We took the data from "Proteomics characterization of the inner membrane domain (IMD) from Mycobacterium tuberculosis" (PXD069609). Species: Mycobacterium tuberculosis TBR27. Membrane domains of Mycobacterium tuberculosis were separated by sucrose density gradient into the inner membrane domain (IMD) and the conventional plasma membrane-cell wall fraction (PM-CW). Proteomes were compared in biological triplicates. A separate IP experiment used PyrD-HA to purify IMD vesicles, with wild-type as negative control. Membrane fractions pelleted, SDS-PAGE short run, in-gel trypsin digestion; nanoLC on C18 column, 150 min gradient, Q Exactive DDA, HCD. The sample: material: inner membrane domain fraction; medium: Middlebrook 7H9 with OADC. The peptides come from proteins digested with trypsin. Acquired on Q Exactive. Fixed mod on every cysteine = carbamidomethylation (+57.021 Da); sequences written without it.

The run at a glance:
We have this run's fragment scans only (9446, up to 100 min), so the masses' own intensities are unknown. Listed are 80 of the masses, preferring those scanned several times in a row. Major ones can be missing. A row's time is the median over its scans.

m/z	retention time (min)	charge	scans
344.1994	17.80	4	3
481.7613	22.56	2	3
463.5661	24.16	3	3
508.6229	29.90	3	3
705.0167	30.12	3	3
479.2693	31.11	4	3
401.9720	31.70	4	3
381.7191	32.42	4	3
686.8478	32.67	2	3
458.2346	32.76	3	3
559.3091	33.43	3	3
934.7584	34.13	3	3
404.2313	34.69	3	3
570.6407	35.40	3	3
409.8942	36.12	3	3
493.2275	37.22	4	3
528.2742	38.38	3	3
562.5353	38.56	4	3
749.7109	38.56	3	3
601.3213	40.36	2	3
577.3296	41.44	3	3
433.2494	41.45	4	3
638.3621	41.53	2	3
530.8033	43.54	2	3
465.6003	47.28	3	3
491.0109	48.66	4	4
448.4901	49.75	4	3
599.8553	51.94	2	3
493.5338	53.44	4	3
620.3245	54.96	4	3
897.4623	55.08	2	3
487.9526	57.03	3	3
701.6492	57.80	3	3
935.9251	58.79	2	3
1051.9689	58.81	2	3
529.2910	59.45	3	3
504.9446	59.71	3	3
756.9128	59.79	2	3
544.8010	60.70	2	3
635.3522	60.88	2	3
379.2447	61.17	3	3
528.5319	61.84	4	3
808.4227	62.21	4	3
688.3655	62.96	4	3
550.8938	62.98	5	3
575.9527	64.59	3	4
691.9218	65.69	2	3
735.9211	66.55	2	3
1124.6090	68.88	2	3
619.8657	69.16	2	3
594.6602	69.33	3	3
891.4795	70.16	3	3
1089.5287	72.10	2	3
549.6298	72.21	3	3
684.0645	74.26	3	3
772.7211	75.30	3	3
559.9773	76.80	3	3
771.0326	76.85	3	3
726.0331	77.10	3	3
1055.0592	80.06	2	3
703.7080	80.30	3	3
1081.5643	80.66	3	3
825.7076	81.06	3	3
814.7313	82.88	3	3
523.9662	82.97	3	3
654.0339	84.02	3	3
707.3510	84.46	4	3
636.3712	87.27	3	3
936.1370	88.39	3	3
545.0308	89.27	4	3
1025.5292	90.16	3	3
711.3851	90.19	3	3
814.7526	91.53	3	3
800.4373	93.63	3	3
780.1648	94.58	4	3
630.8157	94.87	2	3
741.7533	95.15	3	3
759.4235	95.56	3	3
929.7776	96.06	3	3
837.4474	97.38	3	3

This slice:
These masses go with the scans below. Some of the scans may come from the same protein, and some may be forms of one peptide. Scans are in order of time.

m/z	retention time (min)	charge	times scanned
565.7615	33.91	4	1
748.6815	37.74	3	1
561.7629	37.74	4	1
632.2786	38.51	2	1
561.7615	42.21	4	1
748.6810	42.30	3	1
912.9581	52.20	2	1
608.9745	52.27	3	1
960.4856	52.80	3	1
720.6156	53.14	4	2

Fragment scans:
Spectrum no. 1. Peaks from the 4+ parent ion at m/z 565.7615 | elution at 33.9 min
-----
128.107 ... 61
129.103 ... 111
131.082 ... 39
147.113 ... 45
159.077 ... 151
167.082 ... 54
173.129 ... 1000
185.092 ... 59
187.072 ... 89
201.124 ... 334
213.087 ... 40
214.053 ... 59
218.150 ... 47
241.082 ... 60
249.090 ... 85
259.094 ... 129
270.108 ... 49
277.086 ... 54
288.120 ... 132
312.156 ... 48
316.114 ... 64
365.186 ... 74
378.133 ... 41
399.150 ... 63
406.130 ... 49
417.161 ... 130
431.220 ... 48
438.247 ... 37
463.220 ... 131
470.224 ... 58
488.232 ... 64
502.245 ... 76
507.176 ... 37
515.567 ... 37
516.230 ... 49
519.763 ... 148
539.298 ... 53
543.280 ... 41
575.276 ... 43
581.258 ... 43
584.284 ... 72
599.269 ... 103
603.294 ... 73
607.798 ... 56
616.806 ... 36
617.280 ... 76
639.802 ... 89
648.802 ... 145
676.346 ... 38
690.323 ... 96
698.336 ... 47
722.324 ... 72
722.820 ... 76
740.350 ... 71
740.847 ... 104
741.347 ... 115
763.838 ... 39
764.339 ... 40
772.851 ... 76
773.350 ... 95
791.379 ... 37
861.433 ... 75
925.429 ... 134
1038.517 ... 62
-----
Peaks accounted for:
129.103,y1-H2O
131.082,int TG-CO
147.113,y1
159.077,int TG
173.129,a2
187.072,int GE
201.124,b2
218.150,y2
241.082,int EE-H2O
249.090,int TM[Oxidation]
259.094,int EE
270.108,int TGE-H2O
277.086,int M[Oxidation]E
288.120,int TGE
316.114,int GEE
365.186,y3
378.133,int TM[Oxidation]E
406.130,int M[Oxidation]EE
417.161,int TGEE
431.220,y9-CH4SO²⁺
438.247,y4-CH4SO
463.220,y9²⁺
470.224,b5-H2O
488.232,b5
502.245,y4
507.176,int TM[Oxidation]EE
515.567,y14³⁺
519.763,y10²⁺
539.298,y5-CH4SO
575.276,y11-H2O²⁺
584.284,y11²⁺
599.269,b6-H2O
603.294,y5
616.806,y12-CH4SO²⁺
617.280,b6
639.802,y12-H2O²⁺
648.802,y12²⁺
676.346,y6-CH4SO
690.323,y13-CH4SO²⁺
698.336,b7-H2O
722.324,y13²⁺
722.820,y13²⁺ M+1
740.350,y6
740.847,y14-CH4SO²⁺
741.347,y14-CH4SO²⁺ M+1
763.838,y14-H2O²⁺
764.339,y14-NH3²⁺
772.851,y14²⁺
773.350,y14²⁺ M+1
861.433,y9-CH4SO
925.429,y9
1038.517,y10
Possible sequences:
* TVTGEEVTM[Oxidation]EELGGAHTHM[Oxidation]AK (high)
Source protein: Biotin-dependent acetyl-/propionyl-coenzyme A carboxylase beta5 subunit (accD5, P9WQH7)

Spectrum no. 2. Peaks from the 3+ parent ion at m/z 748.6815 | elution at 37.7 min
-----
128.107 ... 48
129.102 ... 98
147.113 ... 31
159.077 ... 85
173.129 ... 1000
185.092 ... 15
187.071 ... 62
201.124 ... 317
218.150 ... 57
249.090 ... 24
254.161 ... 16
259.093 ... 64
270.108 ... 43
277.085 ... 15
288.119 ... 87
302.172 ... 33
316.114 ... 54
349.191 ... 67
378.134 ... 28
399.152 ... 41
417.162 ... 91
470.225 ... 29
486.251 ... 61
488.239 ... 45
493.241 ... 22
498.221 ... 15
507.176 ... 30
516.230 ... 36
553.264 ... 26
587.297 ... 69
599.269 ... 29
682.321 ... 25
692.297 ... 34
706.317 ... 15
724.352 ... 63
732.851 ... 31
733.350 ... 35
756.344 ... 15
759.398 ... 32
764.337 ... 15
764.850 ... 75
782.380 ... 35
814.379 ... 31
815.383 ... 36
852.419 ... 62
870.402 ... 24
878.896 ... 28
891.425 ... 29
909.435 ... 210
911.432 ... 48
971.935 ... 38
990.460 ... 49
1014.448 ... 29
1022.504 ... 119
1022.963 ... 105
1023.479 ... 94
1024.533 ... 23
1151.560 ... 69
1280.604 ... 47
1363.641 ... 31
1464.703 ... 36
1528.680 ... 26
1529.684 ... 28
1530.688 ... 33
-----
Against scan 1, the neutral mass is about 15.99 Da lighter. Recurring here: scan 1's b2, b5, y1 and y2. Shifted by that mass: scan 1's y3 to 349.191, y4 to 486.251, y5 to 587.297, y6 to 724.352, y9 to 909.435.
Peaks accounted for:
129.102,y1-H2O
147.113,y1
159.077,int TG
173.129,a2
187.071,int GE
201.124,b2
218.150,y2
249.090,int TM[Oxidation]
259.093,int EE
270.108,int TGE-H2O
277.085,int M[Oxidation]E
288.119,int TGE
302.172,b3
316.114,int GEE
349.191,y3
378.134,int TM[Oxidation]E
417.162,int TGEE
470.225,b5-H2O
486.251,y4
488.239,b5
507.176,int TM[Oxidation]EE
587.297,y5
599.269,b6-H2O
724.352,y6
732.851,y14-CH4SO²⁺
733.350,y14-CH4SO²⁺ M+1
756.344,y14-NH3²⁺
764.850,y14²⁺
782.380,y15-CH4SO²⁺
814.379,y15²⁺
852.419,y8
870.402,y16-NH3²⁺
878.896,y16²⁺
891.425,y9-H2O
909.435,y9
971.935,y18²⁺
1022.504,y10
1151.560,y11
1280.604,y12
1363.641,y13-CH4SO
1464.703,y14-CH4SO
1528.680,y14
1529.684,y14 M+1
1530.688,y14 M+2
Possible sequences:
* TVTGEEVTM[Oxidation]EELGGAHTHMAK (high)
Source protein: Biotin-dependent acetyl-/propionyl-coenzyme A carboxylase beta5 subunit (accD5, P9WQH7)

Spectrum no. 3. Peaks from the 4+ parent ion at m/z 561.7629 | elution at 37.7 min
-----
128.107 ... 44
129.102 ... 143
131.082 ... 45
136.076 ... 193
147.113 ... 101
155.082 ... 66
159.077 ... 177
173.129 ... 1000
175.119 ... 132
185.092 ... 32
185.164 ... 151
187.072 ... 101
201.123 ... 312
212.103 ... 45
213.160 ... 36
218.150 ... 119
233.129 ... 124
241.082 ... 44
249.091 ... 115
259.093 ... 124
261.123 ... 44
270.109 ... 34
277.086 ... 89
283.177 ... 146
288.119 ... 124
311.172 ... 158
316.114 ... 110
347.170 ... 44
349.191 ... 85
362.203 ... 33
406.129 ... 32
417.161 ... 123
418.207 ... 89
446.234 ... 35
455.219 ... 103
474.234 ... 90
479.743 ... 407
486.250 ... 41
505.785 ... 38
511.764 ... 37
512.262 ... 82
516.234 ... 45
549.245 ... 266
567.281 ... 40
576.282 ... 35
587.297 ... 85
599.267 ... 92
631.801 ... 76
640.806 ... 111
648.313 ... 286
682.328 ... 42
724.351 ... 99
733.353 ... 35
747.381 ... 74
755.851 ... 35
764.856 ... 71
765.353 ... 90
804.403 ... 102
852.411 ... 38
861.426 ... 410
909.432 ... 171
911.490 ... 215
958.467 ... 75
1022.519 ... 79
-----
Same neutral mass as scan 2, at another charge and at about the same time. Recurring here: scan 2's y2, y3, y4, y5, y6, y8, y9 and y10.
Peaks accounted for:
129.102,y1-H2O
131.082,int TG-CO
147.113,y1
159.077,int TG
173.129,a2
187.072,int GE
201.123,b2
218.150,y2
241.082,int EE-H2O
249.091,int TM[Oxidation]
259.093,int EE
270.109,int TGE-H2O
277.086,int M[Oxidation]E
288.119,int TGE
316.114,int GEE
349.191,y3
406.129,int M[Oxidation]EE
417.161,int TGEE
455.219,y9²⁺
486.250,y4
511.764,y10²⁺
567.281,y11-H2O²⁺
576.282,y11²⁺
587.297,y5
599.267,b6-H2O
631.801,y12-H2O²⁺
640.806,y12²⁺
724.351,y6
852.411,y8
909.432,y9
1022.519,y10
Possible sequences:
* TVTGEEVTM[Oxidation]EELGGAHTHMAK (high)
Source protein: Biotin-dependent acetyl-/propionyl-coenzyme A carboxylase beta5 subunit (accD5, P9WQH7)

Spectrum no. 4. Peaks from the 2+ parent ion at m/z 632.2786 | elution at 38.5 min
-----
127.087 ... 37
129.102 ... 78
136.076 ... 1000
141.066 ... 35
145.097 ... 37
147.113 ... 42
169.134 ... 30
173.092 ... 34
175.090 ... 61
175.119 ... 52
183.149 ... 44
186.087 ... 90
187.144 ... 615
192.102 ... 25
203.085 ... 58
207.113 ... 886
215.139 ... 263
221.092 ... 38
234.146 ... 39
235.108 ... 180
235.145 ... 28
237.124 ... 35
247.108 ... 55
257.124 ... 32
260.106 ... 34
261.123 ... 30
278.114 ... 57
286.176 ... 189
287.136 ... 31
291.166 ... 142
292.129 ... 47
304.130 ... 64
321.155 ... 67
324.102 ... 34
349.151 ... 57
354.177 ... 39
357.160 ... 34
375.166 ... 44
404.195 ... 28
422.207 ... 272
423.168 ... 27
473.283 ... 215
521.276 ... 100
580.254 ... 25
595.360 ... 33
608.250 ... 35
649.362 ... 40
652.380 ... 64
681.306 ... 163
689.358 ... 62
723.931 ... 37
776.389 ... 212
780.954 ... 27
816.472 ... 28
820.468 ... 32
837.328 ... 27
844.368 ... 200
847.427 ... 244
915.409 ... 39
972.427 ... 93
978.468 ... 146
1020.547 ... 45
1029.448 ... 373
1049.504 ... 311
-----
Peaks accounted for:
129.102,y1-H2O
136.076,imm. Y
147.113,y1
186.087,int GGA
207.113,a2
221.092,int YG
234.146,y2
235.108,b2
260.106,int CV
278.114,int YGG
291.166,y3
292.129,b3
321.155,a4
324.102,int YC
349.151,b4
375.166,int VMGS
404.195,y4-H2O
422.207,y4
423.168,int YCV
521.276,y5
681.306,y6
844.368,y7
915.409,y8
972.427,y9
1029.448,y10
Possible sequences:
* AYGGAYCVMGSK (high)
Source protein: Biotin-dependent acetyl-/propionyl-coenzyme A carboxylase beta5 subunit (accD5, P9WQH7)

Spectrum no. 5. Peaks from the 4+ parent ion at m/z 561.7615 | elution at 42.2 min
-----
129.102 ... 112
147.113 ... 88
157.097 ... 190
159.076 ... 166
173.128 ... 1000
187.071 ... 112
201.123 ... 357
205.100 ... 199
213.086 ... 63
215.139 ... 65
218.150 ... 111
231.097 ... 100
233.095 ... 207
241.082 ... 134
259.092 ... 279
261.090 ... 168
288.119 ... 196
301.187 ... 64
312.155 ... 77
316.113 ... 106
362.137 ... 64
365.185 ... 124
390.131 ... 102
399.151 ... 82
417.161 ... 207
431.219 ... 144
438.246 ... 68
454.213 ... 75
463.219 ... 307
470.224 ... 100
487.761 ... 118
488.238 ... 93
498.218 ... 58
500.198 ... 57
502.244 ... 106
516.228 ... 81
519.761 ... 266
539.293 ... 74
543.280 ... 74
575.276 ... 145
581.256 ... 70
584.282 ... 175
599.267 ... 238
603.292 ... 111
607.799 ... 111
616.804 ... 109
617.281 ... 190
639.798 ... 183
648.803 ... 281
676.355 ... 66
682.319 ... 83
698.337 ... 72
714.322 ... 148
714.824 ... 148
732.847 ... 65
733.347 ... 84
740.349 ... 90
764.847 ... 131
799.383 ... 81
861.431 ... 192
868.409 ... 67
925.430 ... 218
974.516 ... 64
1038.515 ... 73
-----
The same precursor as scan 3, but 4 min later. A modification may sit on another residue here, which would move the fragments between the two sites. Shared peaks include that scan's b2, y1 and y2.
Peaks accounted for:
129.102,y1-H2O
147.113,y1
159.076,int TG
173.128,a2
187.071,int GE
201.123,b2
205.100,int TM-CO
218.150,y2
231.097,int EE-CO
233.095,int TM
241.082,int EE-H2O
259.092,int EE
261.090,int ME
288.119,int TGE
301.187,y3-CH4SO
316.113,int GEE
362.137,int TME
365.185,y3
390.131,int MEE
417.161,int TGEE
431.219,y9-CH4SO²⁺
438.246,y4-CH4SO
454.213,y9-H2O²⁺
463.219,y9²⁺
470.224,b5-H2O
487.761,y10-CH4SO²⁺
488.238,b5
502.244,y4
519.761,y10²⁺
539.293,y5-CH4SO
575.276,y11-H2O²⁺
584.282,y11²⁺
599.267,b6-H2O
603.292,y5
616.804,y12-CH4SO²⁺
617.281,b6
639.798,y12-H2O²⁺
648.803,y12²⁺
676.355,y6-CH4SO
682.319,y13-CH4SO²⁺
698.337,b7-H2O
714.322,y13²⁺
714.824,y13²⁺ M+1
732.847,y14-CH4SO²⁺
733.347,y14-CH4SO²⁺ M+1
740.349,y6
764.847,y14²⁺
799.383,b8-H2O
861.431,y9-CH4SO
868.409,y8
925.430,y9
974.516,y10-CH4SO
1038.515,y10
Possible sequences:
* TVTGEEVTMEELGGAHTHM[Oxidation]AK (high)
Source protein: Biotin-dependent acetyl-/propionyl-coenzyme A carboxylase beta5 subunit (accD5, P9WQH7)

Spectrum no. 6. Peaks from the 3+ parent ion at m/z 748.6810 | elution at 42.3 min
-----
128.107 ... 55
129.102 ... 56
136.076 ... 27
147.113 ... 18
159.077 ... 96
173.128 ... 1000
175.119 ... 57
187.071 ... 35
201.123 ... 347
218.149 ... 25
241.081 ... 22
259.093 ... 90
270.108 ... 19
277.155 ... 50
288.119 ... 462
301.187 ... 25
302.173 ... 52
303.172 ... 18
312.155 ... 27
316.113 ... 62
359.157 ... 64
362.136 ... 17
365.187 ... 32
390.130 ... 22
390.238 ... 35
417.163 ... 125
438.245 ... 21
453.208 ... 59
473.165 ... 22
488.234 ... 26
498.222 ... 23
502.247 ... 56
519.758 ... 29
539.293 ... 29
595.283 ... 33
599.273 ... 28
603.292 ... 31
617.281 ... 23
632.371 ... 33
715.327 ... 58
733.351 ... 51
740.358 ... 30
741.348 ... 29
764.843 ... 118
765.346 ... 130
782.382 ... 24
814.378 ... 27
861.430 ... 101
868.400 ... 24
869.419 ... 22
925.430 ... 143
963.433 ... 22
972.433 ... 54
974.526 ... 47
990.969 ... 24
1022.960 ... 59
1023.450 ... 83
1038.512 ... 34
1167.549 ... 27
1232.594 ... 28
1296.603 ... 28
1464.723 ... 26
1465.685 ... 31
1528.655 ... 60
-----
The same neutral mass as scan 3, in a different charge state, but 5 min later. A modification may sit on another residue here, which would move the fragments between the two sites. The peaks in common include that scan's b2, y1 and y2.
Peaks accounted for:
129.102,y1-H2O
147.113,y1
159.077,int TG
173.128,a2
187.071,int GE
201.123,b2
218.149,y2
241.081,int EE-H2O
259.093,int EE
270.108,int TGE-H2O
288.119,int TGE
301.187,y3-CH4SO
302.173,b3
303.172,b3 M+1
316.113,int GEE
362.136,int TME
365.187,y3
390.130,int MEE
417.163,int TGEE
438.245,y4-CH4SO
488.234,b5
502.247,y4
519.758,y10²⁺
539.293,y5-CH4SO
599.273,b6-H2O
603.292,y5
617.281,b6
740.358,y6
764.843,y14²⁺
765.346,y14²⁺ M+1
782.382,y15-CH4SO²⁺
814.378,y15²⁺
861.430,y9-CH4SO
868.400,y8
925.430,y9
963.433,y18-NH3²⁺
974.526,y10-CH4SO
1038.512,y10
1167.549,y11
1232.594,y12-CH4SO
1296.603,y12
1528.655,y14
Possible sequences:
* TVTGEEVTMEELGGAHTHM[Oxidation]AK (high)
Source protein: Biotin-dependent acetyl-/propionyl-coenzyme A carboxylase beta5 subunit (accD5, P9WQH7)

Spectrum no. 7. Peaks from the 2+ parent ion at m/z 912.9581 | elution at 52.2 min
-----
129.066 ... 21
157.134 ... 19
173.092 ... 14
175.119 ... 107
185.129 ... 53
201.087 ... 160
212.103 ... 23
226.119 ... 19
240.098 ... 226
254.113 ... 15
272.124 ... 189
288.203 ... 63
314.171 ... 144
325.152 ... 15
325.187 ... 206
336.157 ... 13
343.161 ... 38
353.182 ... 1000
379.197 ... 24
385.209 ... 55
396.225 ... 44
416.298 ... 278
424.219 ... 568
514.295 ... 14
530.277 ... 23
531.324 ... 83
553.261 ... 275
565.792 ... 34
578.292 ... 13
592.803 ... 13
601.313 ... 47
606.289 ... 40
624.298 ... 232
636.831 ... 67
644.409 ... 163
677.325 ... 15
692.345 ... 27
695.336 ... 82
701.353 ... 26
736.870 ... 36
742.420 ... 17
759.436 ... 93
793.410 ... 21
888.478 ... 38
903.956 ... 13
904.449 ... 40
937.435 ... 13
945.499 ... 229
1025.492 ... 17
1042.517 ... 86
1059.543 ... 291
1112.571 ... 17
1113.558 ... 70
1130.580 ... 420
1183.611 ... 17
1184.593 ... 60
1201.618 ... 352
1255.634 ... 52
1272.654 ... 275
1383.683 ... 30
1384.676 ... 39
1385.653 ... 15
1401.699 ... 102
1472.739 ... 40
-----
Peaks accounted for:
157.134,int LA-CO
173.092,int AE-CO
175.119,y1
185.129,int LA
201.087,int AE
212.103,a2
240.098,b2
254.113,int AEA-H2O
272.124,int AEA
288.203,y2
314.171,int LAE
325.187,a3
336.157,b3-NH3
343.161,int AEAA
353.182,b3
385.209,int LAEA
396.225,a4
416.298,y3
424.219,b4
514.295,y4-NH3
530.277,y9²⁺
531.324,y4
553.261,b5
565.792,y10²⁺
592.803,y11-NH3²⁺
601.313,y11²⁺
606.289,b6-H2O
624.298,b6
636.831,y12²⁺
644.409,y5
677.325,b7-H2O
692.345,y13-H2O²⁺
695.336,b7
701.353,y13²⁺
736.870,y14²⁺
759.436,y6
793.410,y15²⁺
888.478,y7
903.956,prec-H2O²⁺
904.449,prec-NH3²⁺
937.435,b10
945.499,y8
1042.517,y9-NH3
1059.543,y9
1112.571,y10-H2O
1113.558,y10-NH3
1130.580,y10
1183.611,y11-H2O
1184.593,y11-NH3
1201.618,y11
1255.634,y12-NH3
1272.654,y12
1383.683,y13-H2O
1384.676,y13-NH3
1401.699,y13
1472.739,y14
Possible sequences:
* [Gln->pyro-Glu]-QQLAEAAANGEDIDKLR (high)
Source protein: Biotin-dependent acetyl-/propionyl-coenzyme A carboxylase beta5 subunit (accD5, P9WQH7)

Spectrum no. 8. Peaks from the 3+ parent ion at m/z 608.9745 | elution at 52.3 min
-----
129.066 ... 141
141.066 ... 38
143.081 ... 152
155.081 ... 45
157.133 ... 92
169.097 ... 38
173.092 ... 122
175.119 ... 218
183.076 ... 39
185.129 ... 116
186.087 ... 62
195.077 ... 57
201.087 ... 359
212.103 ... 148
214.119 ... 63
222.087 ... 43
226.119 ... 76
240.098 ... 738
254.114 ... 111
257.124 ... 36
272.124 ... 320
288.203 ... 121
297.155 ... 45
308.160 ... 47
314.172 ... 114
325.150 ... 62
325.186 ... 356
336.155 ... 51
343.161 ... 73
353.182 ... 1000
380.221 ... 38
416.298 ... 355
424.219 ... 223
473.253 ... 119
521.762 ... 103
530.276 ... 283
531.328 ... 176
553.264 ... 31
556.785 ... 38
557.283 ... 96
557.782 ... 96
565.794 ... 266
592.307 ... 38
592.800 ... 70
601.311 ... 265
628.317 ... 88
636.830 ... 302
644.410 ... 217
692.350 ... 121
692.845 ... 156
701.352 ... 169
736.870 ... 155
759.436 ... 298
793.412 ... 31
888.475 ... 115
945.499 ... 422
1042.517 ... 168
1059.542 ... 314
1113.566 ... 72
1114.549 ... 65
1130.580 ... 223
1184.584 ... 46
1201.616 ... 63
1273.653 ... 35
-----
Same neutral mass as scan 7, at another charge and at about the same time. Shared peaks include that scan's y10, y10²⁺, y11, y11²⁺, y12²⁺, y13²⁺, y14²⁺ and y15²⁺.
Peaks accounted for:
143.081,int AA
157.133,int LA-CO
173.092,int AE-CO
175.119,y1
183.076,int AE-H2O
185.129,int LA
186.087,int AN
201.087,int AE
212.103,a2
214.119,int AAA
222.087,b2-H2O
240.098,b2
254.114,int AEA-H2O
257.124,int AAN
272.124,int AEA
288.203,y2
314.172,int LAE
325.186,a3
336.155,b3-NH3
343.161,int AEAA
353.182,b3
380.221,y6²⁺
416.298,y3
424.219,b4
473.253,y8²⁺
521.762,y9-NH3²⁺
530.276,y9²⁺
531.328,y4
553.264,b5
556.785,y10-H2O²⁺
557.283,y10-NH3²⁺
557.782,y10-NH3²⁺ M+1
565.794,y10²⁺
592.307,y11-H2O²⁺
592.800,y11-NH3²⁺
601.311,y11²⁺
628.317,y12-NH3²⁺
636.830,y12²⁺
644.410,y5
692.350,y13-H2O²⁺
692.845,y13-NH3²⁺
701.352,y13²⁺
736.870,y14²⁺
759.436,y6
793.412,y15²⁺
888.475,y7
945.499,y8
1042.517,y9-NH3
1059.542,y9
1130.580,y10
1184.584,y11-NH3
1201.616,y11
Possible sequences:
* [Gln->pyro-Glu]-QQLAEAAANGEDIDKLR (high)
Source protein: Biotin-dependent acetyl-/propionyl-coenzyme A carboxylase beta5 subunit (accD5, P9WQH7)

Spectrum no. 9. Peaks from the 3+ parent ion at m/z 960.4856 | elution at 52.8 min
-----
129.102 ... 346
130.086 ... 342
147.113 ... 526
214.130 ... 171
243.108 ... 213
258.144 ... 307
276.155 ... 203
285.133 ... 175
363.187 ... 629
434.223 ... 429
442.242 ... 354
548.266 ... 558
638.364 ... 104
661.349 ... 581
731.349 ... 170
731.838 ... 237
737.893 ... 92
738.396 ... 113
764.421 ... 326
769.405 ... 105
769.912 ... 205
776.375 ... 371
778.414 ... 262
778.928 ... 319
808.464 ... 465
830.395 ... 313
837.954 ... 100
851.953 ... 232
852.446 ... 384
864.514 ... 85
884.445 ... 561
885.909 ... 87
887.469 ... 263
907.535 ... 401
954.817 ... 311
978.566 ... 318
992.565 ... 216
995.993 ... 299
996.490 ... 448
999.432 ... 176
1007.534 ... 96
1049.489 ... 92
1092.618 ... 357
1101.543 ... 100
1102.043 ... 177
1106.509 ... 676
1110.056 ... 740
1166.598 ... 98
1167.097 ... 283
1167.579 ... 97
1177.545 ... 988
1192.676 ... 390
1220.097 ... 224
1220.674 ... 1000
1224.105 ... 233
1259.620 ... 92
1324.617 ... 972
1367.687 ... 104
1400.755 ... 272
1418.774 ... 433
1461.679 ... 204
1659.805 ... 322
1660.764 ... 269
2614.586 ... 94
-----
Peaks accounted for:
129.102,y1-H2O
130.086,y1-NH3
147.113,y1
214.130,int GR
243.108,int NQ
258.144,a3
276.155,y2
285.133,int HF
363.187,y3
434.223,y4
442.242,b4
548.266,y5
638.364,b6
661.349,y6
731.349,y13²⁺
731.838,y13²⁺ M+1
769.405,b15-H2O²⁺
769.912,b15-NH3²⁺
776.375,y7
778.414,b15²⁺
778.928,b15²⁺ M+1
808.464,b8
830.395,y15²⁺
851.953,b16²⁺
852.446,b16²⁺ M+1
884.445,y25³⁺
885.909,y16-NH3²⁺
887.469,b17²⁺
907.535,b9
954.817,prec-NH3³⁺
978.566,b10
995.993,b19²⁺
996.490,b19²⁺ M+1
1049.489,y9
1092.618,b11
1101.543,b21-NH3²⁺
1102.043,b21-NH3²⁺ M+1
1106.509,y10
1110.056,b21²⁺
1166.598,b22²⁺
1177.545,y11
1192.676,a12
1220.674,b12
1324.617,y12
1400.755,b14-H2O
1418.774,b14
1461.679,y13
Possible sequences:
* IDGRPVGIVANQPTHFAGCLDINASEK (high)
Source protein: Biotin-dependent acetyl-/propionyl-coenzyme A carboxylase beta5 subunit (accD5, P9WQH7)

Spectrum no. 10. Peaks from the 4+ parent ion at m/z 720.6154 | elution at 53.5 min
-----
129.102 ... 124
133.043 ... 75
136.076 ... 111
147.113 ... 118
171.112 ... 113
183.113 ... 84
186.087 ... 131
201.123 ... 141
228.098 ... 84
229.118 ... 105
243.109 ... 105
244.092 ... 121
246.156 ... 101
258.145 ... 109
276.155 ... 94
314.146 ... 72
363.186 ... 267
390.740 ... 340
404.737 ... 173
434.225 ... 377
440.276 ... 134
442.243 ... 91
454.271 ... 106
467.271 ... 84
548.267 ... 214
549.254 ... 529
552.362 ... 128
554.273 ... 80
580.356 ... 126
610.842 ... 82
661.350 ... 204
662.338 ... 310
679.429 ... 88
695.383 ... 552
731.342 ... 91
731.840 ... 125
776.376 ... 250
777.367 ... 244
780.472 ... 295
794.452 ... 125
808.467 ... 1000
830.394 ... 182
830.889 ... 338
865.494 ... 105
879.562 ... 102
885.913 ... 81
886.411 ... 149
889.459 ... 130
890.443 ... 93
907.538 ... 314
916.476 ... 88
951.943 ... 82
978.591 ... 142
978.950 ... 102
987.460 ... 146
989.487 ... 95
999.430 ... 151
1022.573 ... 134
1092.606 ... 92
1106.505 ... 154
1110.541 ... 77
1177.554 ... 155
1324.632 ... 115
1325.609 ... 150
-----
The same neutral mass as scan 9, at another charge. The peaks in common include scan 9's y5, y6, y7, y10, y11, y12, y13²⁺ and y15²⁺.
Peaks accounted for:
129.102,y1-H2O
133.043,imm. C(cam)
147.113,y1
171.112,int GI
186.087,int AN
201.123,a2
229.118,b2
243.109,int NQ
258.145,a3
276.155,y2
314.146,int ANQ
363.186,y3
404.737,b8²⁺
434.225,y4
442.243,b4
454.271,b9²⁺
548.267,y5
554.273,int PTHFA
610.842,b12²⁺
661.350,y6
695.383,b7
731.342,y13²⁺
731.840,y13²⁺ M+1
776.376,y7
777.367,y7 M+1
780.472,a8
808.467,b8
830.394,y15²⁺
830.889,y15²⁺ M+1
885.913,y16-NH3²⁺
886.411,y16-NH3²⁺ M+1
889.459,y8
907.538,b9
1092.606,b11
1106.505,y10
1177.554,y11
1324.632,y12
Possible sequences:
* IDGRPVGIVANQPTHFAGCLDINASEK (high)
Source protein: Biotin-dependent acetyl-/propionyl-coenzyme A carboxylase beta5 subunit (accD5, P9WQH7)

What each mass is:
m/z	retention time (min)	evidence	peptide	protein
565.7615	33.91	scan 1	TVTGEEVTM[Oxidation]EELGGAHTHM[Oxidation]AK	accD5
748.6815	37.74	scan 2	TVTGEEVTM[Oxidation]EELGGAHTHMAK	accD5
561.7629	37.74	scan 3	TVTGEEVTM[Oxidation]EELGGAHTHMAK	accD5
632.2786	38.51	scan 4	AYGGAYCVMGSK	accD5
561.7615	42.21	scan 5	TVTGEEVTMEELGGAHTHM[Oxidation]AK	accD5
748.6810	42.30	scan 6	TVTGEEVTMEELGGAHTHM[Oxidation]AK	accD5
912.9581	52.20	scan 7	[Gln->pyro-Glu]-QQLAEAAANGEDIDKLR	accD5
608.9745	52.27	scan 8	[Gln->pyro-Glu]-QQLAEAAANGEDIDKLR	accD5
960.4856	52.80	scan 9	IDGRPVGIVANQPTHFAGCLDINASEK	accD5
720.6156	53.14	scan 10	IDGRPVGIVANQPTHFAGCLDINASEK	accD5

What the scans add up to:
- Scans 1, 2, 3, 4, 5, 6, 7, 8, 9 and 10: 4 peptides of Biotin-dependent acetyl-/propionyl-coenzyme A carboxylase beta5 subunit (accD5, P9WQH7). These scans cover residues 224-244, 344-370, 431-442 and 472-488 of its 548 residues.